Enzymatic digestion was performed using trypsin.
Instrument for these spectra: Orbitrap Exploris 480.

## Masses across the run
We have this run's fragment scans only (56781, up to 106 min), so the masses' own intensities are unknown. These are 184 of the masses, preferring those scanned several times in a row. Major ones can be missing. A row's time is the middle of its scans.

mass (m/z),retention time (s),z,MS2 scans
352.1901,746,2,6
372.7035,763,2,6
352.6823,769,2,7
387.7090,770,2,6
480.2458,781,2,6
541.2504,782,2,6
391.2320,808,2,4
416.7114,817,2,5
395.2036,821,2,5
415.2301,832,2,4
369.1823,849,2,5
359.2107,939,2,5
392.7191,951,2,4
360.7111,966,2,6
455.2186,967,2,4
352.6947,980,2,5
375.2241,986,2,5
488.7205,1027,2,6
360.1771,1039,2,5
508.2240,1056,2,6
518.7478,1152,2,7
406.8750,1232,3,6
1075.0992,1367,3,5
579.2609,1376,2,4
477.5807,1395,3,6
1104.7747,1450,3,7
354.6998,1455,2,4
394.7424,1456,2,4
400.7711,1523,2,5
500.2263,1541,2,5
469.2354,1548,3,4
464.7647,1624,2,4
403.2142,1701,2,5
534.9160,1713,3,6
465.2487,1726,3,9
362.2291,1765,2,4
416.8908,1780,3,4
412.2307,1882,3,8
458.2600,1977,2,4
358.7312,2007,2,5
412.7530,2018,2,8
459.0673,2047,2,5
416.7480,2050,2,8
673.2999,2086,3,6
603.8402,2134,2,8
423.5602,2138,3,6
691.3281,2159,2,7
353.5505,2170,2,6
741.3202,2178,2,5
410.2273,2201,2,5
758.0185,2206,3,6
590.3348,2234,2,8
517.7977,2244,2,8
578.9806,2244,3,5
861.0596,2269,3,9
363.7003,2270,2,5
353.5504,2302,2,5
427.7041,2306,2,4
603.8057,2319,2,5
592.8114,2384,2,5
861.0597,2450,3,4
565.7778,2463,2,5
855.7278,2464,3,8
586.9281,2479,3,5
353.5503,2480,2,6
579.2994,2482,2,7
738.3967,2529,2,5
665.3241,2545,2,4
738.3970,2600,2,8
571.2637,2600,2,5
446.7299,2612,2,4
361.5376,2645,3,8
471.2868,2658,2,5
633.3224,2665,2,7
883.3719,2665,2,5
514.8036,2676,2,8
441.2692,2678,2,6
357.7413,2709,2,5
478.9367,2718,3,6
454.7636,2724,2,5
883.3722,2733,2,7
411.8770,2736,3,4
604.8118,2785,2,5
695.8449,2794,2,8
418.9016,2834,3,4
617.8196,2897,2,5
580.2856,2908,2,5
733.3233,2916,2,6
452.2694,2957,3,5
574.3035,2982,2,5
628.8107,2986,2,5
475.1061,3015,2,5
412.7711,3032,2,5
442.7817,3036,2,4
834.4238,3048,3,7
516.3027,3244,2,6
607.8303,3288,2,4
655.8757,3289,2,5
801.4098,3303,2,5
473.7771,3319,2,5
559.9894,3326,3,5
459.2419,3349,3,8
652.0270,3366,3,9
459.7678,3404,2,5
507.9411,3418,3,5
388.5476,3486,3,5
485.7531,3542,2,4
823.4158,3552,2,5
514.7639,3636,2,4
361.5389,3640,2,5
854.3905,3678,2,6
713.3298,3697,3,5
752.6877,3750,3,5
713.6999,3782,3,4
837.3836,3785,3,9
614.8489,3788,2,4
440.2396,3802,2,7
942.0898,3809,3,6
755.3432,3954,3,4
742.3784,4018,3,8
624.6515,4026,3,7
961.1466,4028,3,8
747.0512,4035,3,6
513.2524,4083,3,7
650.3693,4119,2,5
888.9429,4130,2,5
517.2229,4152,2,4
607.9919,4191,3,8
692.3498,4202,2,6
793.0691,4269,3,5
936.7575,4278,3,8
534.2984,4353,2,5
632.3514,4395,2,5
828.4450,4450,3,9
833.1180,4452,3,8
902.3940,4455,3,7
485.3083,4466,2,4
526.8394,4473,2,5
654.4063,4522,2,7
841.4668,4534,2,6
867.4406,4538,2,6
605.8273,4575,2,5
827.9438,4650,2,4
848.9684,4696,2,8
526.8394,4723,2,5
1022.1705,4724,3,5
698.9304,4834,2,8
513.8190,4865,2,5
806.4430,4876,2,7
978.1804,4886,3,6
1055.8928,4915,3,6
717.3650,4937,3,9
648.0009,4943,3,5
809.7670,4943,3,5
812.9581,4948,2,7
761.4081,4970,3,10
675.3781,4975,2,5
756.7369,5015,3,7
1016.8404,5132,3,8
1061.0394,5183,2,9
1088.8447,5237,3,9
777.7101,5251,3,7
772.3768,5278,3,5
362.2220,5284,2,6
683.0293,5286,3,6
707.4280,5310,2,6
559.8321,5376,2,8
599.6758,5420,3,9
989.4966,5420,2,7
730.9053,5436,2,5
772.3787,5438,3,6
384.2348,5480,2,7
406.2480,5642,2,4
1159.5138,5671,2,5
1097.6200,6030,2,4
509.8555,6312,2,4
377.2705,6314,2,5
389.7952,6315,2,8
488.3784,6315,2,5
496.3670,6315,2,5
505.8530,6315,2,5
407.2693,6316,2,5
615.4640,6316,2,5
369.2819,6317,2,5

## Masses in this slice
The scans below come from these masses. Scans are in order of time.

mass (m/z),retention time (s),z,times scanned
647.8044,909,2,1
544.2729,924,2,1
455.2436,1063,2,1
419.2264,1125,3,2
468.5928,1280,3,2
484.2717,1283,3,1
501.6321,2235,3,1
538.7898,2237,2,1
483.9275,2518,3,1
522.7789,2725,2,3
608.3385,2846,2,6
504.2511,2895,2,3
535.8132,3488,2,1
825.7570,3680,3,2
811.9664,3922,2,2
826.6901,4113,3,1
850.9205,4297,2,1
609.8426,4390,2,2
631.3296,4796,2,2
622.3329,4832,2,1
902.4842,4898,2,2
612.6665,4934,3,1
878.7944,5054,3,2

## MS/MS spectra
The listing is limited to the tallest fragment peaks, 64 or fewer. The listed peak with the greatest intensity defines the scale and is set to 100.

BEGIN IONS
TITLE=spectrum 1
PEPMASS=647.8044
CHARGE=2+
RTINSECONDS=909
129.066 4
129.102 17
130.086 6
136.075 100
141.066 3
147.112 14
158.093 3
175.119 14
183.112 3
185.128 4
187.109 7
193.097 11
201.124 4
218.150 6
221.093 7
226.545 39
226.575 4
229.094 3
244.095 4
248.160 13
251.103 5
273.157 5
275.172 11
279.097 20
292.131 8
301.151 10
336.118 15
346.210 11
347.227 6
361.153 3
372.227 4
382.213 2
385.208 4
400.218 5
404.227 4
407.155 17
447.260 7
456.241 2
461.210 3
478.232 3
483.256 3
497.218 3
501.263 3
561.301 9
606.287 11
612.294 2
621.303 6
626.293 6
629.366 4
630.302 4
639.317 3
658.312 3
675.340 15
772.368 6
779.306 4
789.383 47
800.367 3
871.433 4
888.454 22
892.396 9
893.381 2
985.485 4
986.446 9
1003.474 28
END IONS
Ranked matches: {"AGYDVNNNTAGAK": "99%"}
Assignments:
129.066,b2
129.102,y1-H2O
130.086,y1-NH3
136.075,imm. Y
147.112,y1
193.097,GY-CO internal
201.124,y2-NH3
218.150,y2
221.093,GY internal
229.094,NN internal
251.103,YD-CO internal
275.172,y3
279.097,YD internal
292.131,b3
301.151,TAGA internal
336.118,GYD internal
346.210,y4
407.155,b4
447.260,y5
561.301,y6
612.294,y12^2+
658.312,y7-NH3
675.340,y7
772.368,y8-NH3
789.383,y8
871.433,y9-NH3
888.454,y9
985.485,y10-H2O
986.446,y10-NH3
1003.474,y10

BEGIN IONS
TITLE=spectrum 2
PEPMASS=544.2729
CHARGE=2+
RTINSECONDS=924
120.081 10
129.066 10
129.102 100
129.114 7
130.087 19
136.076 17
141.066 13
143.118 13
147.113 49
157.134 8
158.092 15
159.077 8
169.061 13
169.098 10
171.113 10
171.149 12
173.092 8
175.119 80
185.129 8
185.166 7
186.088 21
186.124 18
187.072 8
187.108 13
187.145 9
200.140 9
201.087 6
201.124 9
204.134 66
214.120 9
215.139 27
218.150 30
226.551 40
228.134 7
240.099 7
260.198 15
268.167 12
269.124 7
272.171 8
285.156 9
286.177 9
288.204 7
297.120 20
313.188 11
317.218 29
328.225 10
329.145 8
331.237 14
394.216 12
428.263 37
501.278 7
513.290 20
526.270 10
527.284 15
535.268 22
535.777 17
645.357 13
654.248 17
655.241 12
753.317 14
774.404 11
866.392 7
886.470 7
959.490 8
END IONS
Ranked matches: {"QGQENDVIGK": "99%"}
Assignments:
129.102,y1-H2O
130.087,y1-NH3
147.113,y1
158.092,a2
169.061,b2-NH3
186.088,b2
186.124,y2-H2O
187.108,y2-NH3
204.134,y2
297.120,b3-NH3
317.218,y3
329.145,NDV internal
535.268,precursor-H2O^2+
645.357,y6
654.248,b6-H2O
753.317,b7-H2O
774.404,y7

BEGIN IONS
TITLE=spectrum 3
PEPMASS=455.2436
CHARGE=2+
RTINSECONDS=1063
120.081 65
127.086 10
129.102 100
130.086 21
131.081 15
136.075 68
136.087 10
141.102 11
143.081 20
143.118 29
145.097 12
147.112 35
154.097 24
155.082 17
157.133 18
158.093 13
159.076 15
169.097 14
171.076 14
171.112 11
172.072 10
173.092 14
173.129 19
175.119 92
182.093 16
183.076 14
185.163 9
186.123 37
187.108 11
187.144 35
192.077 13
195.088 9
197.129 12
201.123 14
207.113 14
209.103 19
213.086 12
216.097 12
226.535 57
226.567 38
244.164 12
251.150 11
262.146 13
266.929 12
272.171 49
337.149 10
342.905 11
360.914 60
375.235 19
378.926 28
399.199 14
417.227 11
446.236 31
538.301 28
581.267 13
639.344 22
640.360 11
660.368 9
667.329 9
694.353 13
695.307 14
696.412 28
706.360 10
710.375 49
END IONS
Ranked matches: {"QAATYISR": "95%"}
Assignments:
136.075,imm. Y
158.093,y1-NH3
175.119,y1
182.093,b2-H2O
183.076,b2-NH3
262.146,y2
375.235,y3
446.236,precursor-H2O^2+
538.301,y4
639.344,y5
710.375,y6

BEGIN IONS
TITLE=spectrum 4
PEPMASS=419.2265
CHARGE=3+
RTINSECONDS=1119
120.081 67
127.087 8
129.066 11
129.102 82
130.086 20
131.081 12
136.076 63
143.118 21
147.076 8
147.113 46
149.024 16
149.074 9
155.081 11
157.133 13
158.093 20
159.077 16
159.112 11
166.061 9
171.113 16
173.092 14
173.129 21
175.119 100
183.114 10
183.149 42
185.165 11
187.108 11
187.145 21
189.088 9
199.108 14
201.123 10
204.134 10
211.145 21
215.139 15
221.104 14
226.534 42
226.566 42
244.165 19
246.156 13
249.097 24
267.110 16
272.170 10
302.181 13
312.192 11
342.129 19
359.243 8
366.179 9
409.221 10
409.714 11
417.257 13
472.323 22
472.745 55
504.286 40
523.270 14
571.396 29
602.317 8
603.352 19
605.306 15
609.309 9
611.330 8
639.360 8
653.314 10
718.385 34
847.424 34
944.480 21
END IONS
Ranked matches: {"PLTPEDVSNKR": "99%"}
Assignments:
158.093,y1-NH3
175.119,y1
183.149,a2
211.145,b2
302.181,y5^2+
312.192,b3
342.129,PED internal
417.257,y3
472.745,y8^2+
504.286,y4
523.270,y9^2+
603.352,y5
653.314,b6
718.385,y6
847.424,y7
944.480,y8

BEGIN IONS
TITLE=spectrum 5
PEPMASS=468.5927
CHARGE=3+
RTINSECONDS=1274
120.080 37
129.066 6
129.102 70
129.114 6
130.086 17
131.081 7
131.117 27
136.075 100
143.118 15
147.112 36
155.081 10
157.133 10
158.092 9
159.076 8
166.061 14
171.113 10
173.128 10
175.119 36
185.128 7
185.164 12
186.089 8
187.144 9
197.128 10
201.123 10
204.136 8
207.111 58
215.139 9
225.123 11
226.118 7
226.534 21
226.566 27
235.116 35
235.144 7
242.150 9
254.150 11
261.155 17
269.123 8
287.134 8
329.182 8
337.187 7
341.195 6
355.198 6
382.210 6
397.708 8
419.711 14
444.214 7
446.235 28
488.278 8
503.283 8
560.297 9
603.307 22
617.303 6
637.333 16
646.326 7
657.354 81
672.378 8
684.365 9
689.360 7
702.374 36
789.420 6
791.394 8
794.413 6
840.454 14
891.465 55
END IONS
Ranked matches: {"IQGTIPHPVQGEK": "99%"}
Assignments:
129.102,y1-H2O
130.086,y1-NH3
147.112,y1
225.123,b2-NH3
242.150,b2
269.123,QGT-H2O internal
287.134,QGT internal
329.182,y6^2+
382.210,b4-H2O
397.708,y7^2+
444.214,y4-NH3
446.235,y8^2+
560.297,y5
637.333,y12-NH3^2+
657.354,y6
794.413,y7
891.465,y8

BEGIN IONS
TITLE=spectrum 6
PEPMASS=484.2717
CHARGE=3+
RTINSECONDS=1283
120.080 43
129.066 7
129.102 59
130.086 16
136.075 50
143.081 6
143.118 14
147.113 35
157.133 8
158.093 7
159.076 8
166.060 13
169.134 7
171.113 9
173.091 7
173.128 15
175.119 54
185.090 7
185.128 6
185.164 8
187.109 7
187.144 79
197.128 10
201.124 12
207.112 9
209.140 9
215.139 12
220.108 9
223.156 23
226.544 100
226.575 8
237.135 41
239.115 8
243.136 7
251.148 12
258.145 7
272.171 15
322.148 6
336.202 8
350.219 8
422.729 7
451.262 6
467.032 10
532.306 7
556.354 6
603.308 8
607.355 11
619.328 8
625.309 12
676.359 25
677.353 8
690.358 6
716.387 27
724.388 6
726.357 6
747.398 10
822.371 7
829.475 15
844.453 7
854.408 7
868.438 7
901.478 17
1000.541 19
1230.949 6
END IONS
Ranked matches: {"TIVHVGPSGAGQTVK": "99%"}
Assignments:
129.102,y1-H2O
130.086,y1-NH3
147.113,y1
187.144,a2
197.128,b2-H2O
215.139,b2
258.145,y5-NH3^2+
336.202,VHV internal
350.219,IVH internal
422.729,y9^2+
451.262,b4
532.306,y5
603.308,b13^2+
607.355,b6
747.398,y8
844.453,y9
901.478,y10
1000.541,y11

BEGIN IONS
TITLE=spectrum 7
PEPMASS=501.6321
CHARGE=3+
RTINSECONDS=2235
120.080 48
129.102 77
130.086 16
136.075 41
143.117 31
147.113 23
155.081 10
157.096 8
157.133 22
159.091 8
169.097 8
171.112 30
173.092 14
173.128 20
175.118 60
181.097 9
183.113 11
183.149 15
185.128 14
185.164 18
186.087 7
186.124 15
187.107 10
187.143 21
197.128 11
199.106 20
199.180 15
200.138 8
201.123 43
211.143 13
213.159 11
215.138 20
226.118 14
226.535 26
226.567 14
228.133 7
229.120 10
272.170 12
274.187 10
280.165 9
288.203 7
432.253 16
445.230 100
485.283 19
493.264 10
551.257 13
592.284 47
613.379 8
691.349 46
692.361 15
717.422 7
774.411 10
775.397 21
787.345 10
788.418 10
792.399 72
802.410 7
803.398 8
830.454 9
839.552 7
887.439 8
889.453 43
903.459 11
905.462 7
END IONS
Ranked matches: {"ELKKIPTVC(+57.02)GSLR at M+2": "90%"}
Assignments:
175.118,y1
215.138,a2
288.203,y2
432.253,y4
445.230,y8^2+
592.284,y5
691.349,y6
792.399,y7
889.453,y8

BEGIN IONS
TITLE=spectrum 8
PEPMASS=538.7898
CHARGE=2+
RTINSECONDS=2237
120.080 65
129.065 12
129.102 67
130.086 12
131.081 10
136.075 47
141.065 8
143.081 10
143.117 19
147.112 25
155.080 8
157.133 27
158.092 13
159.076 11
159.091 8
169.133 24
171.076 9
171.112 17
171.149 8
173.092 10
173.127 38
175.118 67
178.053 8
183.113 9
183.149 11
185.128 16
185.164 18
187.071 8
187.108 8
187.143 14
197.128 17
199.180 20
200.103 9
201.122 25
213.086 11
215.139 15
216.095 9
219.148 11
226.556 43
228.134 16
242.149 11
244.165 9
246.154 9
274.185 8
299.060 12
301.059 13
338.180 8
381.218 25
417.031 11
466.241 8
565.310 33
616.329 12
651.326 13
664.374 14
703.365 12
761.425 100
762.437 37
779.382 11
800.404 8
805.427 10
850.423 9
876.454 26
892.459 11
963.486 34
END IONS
Ranked matches: {"ISDPVVQYR": "99%"}
Assignments:
136.075,imm. Y
158.092,y1-NH3
173.127,a2
175.118,y1
183.113,b2-H2O
201.122,b2
338.180,y2
381.218,y6^2+
466.241,y3
565.310,y4
664.374,y5
761.425,y6
876.454,y7
963.486,y8

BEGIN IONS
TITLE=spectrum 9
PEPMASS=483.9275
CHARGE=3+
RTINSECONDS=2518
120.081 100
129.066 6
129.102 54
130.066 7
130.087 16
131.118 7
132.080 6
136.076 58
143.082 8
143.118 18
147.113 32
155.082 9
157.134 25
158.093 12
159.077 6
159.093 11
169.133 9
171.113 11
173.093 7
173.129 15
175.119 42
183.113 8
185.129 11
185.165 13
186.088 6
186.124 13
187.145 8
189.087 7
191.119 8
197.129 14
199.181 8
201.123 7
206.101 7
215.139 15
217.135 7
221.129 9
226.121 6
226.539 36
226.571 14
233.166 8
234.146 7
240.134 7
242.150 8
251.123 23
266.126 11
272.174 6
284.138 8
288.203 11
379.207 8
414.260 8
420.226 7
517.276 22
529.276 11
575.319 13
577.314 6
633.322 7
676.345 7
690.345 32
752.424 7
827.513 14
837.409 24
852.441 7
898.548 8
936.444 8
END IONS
Ranked matches: {"AGHIPTAANVPWSK at M+1": "90%"}
Assignments:
129.066,b2
129.102,y1-H2O
130.087,y1-NH3
147.113,y1
159.093,imm. W
234.146,y2
266.126,b3
379.207,b4
420.226,y3
517.276,y4
577.314,b6

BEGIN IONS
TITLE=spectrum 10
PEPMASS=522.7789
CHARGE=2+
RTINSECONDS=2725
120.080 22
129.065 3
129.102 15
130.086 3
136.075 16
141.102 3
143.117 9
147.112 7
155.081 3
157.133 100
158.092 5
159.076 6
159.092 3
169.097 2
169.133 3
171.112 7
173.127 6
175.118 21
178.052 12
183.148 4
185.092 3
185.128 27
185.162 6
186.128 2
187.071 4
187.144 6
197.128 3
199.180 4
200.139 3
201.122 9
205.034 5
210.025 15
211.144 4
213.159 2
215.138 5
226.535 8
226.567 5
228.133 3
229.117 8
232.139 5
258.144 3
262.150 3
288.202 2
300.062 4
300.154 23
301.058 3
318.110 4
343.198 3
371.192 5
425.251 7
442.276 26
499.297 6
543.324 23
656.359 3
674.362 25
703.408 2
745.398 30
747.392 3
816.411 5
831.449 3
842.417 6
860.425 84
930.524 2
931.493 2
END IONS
Ranked matches: {"AIDAMTPIGR": "99%"}
Assignments:
143.117,IG-CO internal
157.133,a2
158.092,y1-NH3
159.076,DA-CO internal
171.112,IG internal
175.118,y1
183.148,PI-CO internal
185.128,b2
187.071,DA internal
201.122,ID-CO internal
211.144,PI internal
229.117,ID internal
232.139,y2
300.154,b3
318.110,DAM internal
343.198,a4
371.192,b4
425.251,y4-NH3
442.276,y4
543.324,y5
656.359,y6-H2O
674.362,y6
745.398,y7
842.417,y8-H2O
860.425,y8

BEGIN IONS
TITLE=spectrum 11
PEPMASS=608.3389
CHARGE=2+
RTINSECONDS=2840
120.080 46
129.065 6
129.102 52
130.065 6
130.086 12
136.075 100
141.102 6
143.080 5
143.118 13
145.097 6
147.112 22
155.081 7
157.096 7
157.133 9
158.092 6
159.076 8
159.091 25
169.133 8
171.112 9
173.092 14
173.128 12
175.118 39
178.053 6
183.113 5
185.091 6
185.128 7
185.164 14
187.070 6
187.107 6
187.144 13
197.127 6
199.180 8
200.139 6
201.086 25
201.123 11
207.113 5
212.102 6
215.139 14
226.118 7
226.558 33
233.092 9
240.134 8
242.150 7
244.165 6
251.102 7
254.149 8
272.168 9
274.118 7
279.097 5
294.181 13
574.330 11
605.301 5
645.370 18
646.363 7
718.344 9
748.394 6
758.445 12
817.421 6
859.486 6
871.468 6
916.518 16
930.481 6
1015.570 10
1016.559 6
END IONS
Ranked matches: {"AEVGTLATGLAGR": "99%"}
Assignments:
158.092,y1-NH3
173.092,a2
175.118,y1
201.086,b2
574.330,y6
645.370,y7
758.445,y8
859.486,y9
916.518,y10
1015.570,y11

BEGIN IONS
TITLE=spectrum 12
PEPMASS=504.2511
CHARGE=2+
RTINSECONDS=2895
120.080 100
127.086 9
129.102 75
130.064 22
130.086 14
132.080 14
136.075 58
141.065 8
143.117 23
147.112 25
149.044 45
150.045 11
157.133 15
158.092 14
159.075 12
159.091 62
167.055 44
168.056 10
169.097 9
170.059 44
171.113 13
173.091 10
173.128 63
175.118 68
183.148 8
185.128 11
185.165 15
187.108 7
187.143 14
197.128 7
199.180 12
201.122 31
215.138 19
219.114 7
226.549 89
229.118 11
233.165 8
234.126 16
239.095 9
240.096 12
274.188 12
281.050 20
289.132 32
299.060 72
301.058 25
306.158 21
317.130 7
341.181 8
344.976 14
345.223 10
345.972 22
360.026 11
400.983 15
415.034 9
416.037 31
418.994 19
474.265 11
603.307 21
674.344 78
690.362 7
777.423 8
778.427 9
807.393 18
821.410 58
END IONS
Ranked matches: {"WFAEEAVR": "98%"}
Assignments:
120.080,imm. F
158.092,y1-NH3
159.091,imm. W
175.118,y1
274.188,y2
306.158,a2
345.223,y3
474.265,y4
603.307,y5
674.344,y6
821.410,y7

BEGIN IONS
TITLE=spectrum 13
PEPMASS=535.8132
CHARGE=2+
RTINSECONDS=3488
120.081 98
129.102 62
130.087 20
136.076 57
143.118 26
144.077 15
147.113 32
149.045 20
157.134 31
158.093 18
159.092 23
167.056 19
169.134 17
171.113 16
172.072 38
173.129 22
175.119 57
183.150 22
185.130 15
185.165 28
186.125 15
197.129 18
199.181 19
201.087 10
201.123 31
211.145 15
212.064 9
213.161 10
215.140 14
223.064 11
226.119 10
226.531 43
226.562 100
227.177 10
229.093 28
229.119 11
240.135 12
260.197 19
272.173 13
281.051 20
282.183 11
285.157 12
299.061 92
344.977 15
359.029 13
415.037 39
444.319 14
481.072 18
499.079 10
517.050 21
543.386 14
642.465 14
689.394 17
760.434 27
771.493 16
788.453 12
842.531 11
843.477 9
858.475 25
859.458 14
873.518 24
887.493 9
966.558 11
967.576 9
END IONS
Ranked matches: {"NGGAEVVALLK": "99%"}
Assignments:
129.102,y1-H2O
130.087,y1-NH3
144.077,a2
147.113,y1
172.072,b2
212.064,b3-NH3
229.093,b3
260.197,y2
444.319,y4
543.386,y5
642.465,y6
771.493,y7
842.531,y8

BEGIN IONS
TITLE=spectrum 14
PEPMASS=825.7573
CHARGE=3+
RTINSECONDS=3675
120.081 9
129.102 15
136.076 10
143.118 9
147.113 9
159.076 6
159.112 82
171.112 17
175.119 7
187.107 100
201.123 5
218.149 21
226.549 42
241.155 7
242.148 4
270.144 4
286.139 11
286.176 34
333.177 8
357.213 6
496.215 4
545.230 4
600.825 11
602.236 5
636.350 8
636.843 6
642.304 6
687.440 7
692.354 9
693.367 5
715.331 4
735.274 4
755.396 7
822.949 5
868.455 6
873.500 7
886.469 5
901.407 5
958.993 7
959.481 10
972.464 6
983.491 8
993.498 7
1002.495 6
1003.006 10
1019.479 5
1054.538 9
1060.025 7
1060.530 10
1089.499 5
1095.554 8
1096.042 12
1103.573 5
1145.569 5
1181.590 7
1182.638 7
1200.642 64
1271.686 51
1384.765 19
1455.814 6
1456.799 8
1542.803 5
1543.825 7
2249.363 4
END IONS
Ranked matches: {"SVVADSGDTTSAIAPTEADKLIDAK": "99%"}
Assignments:
129.102,y1-H2O
143.118,VA-CO internal
147.113,y1
159.076,SA internal
159.112,a2
171.112,VA internal
187.107,b2
201.123,y2-NH3
218.149,y2
270.144,APT internal
286.139,VAD internal
286.176,b3
333.177,y3
357.213,b4
600.825,y11^2+
636.350,y12^2+
687.440,y6
873.500,y8
958.993,y19^2+
993.498,y20-H2O^2+
1002.495,y20^2+
1060.025,y21^2+
1060.530,y21^2+ 13C
1095.554,y22^2+
1182.638,y11-H2O
1200.642,y11
1271.686,y12
1384.765,y13
1455.814,y14

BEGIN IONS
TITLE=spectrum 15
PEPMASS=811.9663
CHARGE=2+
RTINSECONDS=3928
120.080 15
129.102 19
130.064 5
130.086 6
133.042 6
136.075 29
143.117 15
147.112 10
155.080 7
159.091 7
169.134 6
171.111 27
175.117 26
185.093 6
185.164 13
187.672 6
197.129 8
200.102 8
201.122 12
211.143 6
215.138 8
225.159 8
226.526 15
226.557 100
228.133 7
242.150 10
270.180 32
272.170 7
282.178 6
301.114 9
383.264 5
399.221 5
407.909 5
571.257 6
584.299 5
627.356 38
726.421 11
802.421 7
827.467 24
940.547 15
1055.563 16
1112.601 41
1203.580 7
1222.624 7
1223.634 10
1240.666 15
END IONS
Ranked matches: {"AVVLQGDLTVPANVAR": "99%"}
Assignments:
143.117,a2
171.111,b2
175.117,y1
270.180,b3
301.114,QGD internal
383.264,b4
627.356,y6
726.421,y7
827.467,y8
940.547,y9
1055.563,y10
1112.601,y11
1223.634,y12-NH3
1240.666,y12

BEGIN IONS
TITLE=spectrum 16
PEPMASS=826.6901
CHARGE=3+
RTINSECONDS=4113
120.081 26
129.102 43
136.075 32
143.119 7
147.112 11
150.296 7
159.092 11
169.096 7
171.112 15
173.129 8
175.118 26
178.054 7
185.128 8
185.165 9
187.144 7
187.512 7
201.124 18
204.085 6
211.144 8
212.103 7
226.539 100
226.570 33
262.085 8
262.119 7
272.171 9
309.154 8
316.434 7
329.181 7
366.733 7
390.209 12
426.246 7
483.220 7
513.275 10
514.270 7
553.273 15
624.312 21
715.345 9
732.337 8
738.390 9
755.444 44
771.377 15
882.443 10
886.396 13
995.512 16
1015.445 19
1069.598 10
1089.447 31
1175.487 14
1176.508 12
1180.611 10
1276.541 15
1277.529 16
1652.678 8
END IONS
Ranked matches: {"DGVKWEDGSDITC(+57.02)EDFAYGASR": "99%"}
Assignments:
120.081,imm. F
136.075,imm. Y
159.092,imm. W
175.118,y1
390.209,y4
553.273,y5
624.312,y6
715.345,b6
771.377,y7
886.396,y8
1015.445,y9
1089.447,b10
1175.487,y10

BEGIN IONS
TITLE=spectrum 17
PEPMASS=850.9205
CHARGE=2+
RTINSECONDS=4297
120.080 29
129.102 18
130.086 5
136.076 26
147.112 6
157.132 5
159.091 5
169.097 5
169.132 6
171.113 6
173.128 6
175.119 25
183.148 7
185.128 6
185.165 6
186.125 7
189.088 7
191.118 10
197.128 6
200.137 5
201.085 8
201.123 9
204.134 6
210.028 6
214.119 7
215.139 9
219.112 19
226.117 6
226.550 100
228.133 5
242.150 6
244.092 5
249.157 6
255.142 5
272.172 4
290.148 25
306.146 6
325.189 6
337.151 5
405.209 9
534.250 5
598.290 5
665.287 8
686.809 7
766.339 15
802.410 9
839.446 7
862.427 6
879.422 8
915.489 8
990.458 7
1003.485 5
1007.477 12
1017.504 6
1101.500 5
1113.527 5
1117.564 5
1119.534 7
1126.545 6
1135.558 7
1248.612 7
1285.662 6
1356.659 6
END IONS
Ranked matches: {"FAAYLQQLTMESNGK": "99%"}
Assignments:
120.080,imm. F
129.102,y1-H2O
130.086,y1-NH3
136.076,imm. Y
147.112,y1
186.125,y2-H2O
191.118,a2
204.134,y2
219.112,b2
290.148,b3
306.146,AAY internal
405.209,y4
534.250,y5
665.287,y6
766.339,y7
879.422,y8
990.458,y9-NH3
1007.477,y9
1248.612,y11

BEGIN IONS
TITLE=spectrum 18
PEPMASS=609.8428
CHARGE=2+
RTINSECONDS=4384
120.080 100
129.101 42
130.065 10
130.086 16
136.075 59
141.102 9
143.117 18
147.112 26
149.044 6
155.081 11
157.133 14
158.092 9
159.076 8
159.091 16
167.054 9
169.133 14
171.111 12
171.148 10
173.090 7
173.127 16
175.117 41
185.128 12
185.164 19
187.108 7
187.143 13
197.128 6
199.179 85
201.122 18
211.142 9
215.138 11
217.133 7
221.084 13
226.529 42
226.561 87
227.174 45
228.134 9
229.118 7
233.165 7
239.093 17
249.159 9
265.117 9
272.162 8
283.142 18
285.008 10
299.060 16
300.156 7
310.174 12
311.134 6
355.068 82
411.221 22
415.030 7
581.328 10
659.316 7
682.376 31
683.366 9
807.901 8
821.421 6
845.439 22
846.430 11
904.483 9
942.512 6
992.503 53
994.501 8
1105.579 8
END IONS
Ranked matches: {"ILFYTGITYK": "99%"}
Assignments:
120.080,imm. F
129.101,y1-H2O
130.086,y1-NH3
136.075,imm. Y
147.112,y1
199.179,a2
227.174,b2
310.174,y2
411.221,y3
581.328,y5
682.376,y6
845.439,y7
992.503,y8
1105.579,y9

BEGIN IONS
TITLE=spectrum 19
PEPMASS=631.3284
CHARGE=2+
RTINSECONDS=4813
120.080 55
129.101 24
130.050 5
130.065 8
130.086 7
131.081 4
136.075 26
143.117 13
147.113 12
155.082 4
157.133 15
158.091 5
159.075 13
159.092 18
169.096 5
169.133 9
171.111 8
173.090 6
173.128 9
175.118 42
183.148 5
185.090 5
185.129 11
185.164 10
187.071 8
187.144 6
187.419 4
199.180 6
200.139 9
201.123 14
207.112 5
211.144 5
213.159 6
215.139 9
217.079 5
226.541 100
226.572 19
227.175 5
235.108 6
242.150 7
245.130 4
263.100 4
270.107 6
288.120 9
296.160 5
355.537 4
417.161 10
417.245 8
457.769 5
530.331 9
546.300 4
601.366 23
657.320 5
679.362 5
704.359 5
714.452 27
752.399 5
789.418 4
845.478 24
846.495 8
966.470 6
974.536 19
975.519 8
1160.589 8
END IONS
Ranked matches: {"TGEEMLALLER": "99%"}
Assignments:
131.081,a2
158.091,y1-NH3
159.075,b2
175.118,y1
270.107,b3-H2O
288.120,b3
417.161,b4
417.245,y3
530.331,y4
601.366,y5
714.452,y6
845.478,y7
974.536,y8
1160.589,y10

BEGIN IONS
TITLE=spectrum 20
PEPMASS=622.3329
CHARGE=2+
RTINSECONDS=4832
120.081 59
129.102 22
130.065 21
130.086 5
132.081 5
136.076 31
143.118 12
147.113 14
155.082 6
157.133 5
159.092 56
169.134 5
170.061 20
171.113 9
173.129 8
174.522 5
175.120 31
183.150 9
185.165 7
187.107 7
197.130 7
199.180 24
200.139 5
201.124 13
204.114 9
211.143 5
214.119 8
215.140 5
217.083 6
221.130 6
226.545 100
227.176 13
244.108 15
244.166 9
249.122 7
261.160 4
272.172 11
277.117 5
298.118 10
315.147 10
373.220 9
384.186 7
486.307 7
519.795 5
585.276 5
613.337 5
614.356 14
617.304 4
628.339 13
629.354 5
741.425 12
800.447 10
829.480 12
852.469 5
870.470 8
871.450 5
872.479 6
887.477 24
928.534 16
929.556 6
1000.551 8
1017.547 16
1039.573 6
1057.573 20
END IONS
Ranked matches: {"WGISWQITPR": "50%", "WGLSWQITPR": "50%"}
Mass alone cannot separate the I and L versions.
Assignments (best match):
159.092,imm. W
175.120,y1
244.108,b2
272.172,y2
373.220,y3
486.307,y4
613.337,precursor-H2O^2+
614.356,y5
800.447,y6
871.450,b7
887.477,y7
1000.551,y8
1039.573,y9-H2O
1057.573,y9

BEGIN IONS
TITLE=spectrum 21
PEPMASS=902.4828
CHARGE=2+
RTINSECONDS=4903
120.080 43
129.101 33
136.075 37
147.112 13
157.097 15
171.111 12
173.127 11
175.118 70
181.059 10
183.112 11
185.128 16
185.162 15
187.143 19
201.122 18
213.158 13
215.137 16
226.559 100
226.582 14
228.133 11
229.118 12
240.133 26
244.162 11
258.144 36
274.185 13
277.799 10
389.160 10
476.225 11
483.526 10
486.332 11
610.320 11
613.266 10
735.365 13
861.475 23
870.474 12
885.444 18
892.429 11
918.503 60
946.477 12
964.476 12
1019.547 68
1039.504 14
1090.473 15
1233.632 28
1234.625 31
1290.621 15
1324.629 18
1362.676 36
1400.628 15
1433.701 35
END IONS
Ranked matches: {"GVTLAEDVTGPYDVIVR": "99%"}
Assignments:
129.101,a2
136.075,imm. Y
157.097,b2
173.127,VT-CO internal
175.118,y1
183.112,VT-H2O internal
185.128,LA internal
185.162,VI-CO internal
187.143,TL-CO internal
201.122,VT internal
213.158,VI internal
215.137,TL internal
240.133,b3-H2O
258.144,b3
274.185,y2
486.332,y4
861.475,y7
918.503,y8
1019.547,y9
1233.632,y11
1234.625,y11 13C
1362.676,y12
1433.701,y13

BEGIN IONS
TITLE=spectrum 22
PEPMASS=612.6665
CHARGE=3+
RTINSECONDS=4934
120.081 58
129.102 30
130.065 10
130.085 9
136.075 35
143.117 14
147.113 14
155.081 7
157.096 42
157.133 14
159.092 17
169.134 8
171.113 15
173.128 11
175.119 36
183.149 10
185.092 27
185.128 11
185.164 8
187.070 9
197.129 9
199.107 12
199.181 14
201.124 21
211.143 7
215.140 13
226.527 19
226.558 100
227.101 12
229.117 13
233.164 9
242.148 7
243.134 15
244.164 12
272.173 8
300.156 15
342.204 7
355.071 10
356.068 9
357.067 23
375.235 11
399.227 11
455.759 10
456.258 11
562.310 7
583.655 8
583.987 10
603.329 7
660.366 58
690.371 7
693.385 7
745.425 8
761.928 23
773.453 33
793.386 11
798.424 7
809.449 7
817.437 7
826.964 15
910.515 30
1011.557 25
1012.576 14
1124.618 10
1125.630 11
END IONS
Ranked matches: {"SPEGLEVLTHIGLDTVR": "99%"}
Assignments:
157.096,a2
175.119,y1
185.092,b2
300.156,EGL internal
342.204,LEV internal
375.235,y3
455.759,y8^2+
456.258,y8^2+ 13C
583.655,y16^3+
583.987,y16^3+ 13C
660.366,y6
761.928,y14^2+
773.453,y7
910.515,y8
1011.557,y9

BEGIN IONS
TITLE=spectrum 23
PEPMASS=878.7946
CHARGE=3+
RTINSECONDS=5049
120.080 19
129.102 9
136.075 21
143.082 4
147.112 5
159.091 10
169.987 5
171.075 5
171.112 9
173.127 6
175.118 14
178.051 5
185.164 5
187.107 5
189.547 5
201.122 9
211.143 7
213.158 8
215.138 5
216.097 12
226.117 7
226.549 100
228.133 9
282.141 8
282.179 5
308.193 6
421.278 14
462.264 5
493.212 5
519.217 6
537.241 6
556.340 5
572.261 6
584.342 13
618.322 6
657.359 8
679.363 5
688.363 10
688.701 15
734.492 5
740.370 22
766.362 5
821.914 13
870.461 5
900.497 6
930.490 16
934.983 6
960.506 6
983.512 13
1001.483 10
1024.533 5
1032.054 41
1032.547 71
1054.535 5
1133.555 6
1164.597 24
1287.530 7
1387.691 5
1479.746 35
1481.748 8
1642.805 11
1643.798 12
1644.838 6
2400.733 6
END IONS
Ranked matches: {"NTGPTTPPLIYPFAPHPEELSLSR": "90%"}
Assignments:
120.080,imm. F
136.075,imm. Y
175.118,y1
216.097,b2
308.193,PPL internal
421.278,PPLI internal
462.264,y4
572.261,b6
584.342,PPLIY internal
618.322,y11^2+
740.370,y13^2+
766.362,b8
821.914,y14^2+
930.490,y8
934.983,y16^2+
983.512,y17^2+
1032.054,y18^2+
1032.547,y18^2+ 13C
1164.597,y10
1479.746,y13
1642.805,y14
1643.798,y14 13C

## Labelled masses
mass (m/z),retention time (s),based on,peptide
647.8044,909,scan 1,AGYDVNNNTAGAK
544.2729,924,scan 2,QGQENDVIGK
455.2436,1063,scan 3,QAATYISR
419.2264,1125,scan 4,PLTPEDVSNKR
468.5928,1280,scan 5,IQGTIPHPVQGEK
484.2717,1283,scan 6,TIVHVGPSGAGQTVK
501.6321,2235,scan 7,ELKKIPTVC(+57.02)GSLR at M+2
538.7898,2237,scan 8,ISDPVVQYR
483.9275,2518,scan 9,AGHIPTAANVPWSK at M+1
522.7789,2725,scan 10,AIDAMTPIGR
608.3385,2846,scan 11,AEVGTLATGLAGR
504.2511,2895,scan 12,WFAEEAVR
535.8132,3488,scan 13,NGGAEVVALLK
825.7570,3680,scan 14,SVVADSGDTTSAIAPTEADKLIDAK
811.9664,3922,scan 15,AVVLQGDLTVPANVAR
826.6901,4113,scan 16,DGVKWEDGSDITC(+57.02)EDFAYGASR
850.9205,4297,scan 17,FAAYLQQLTMESNGK
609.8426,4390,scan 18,ILFYTGITYK
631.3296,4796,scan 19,TGEEMLALLER
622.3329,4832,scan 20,WGISWQITPR (I or L uncertain)
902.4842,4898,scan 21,GVTLAEDVTGPYDVIVR
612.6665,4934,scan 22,SPEGLEVLTHIGLDTVR
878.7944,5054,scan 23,NTGPTTPPLIYPFAPHPEELSLSR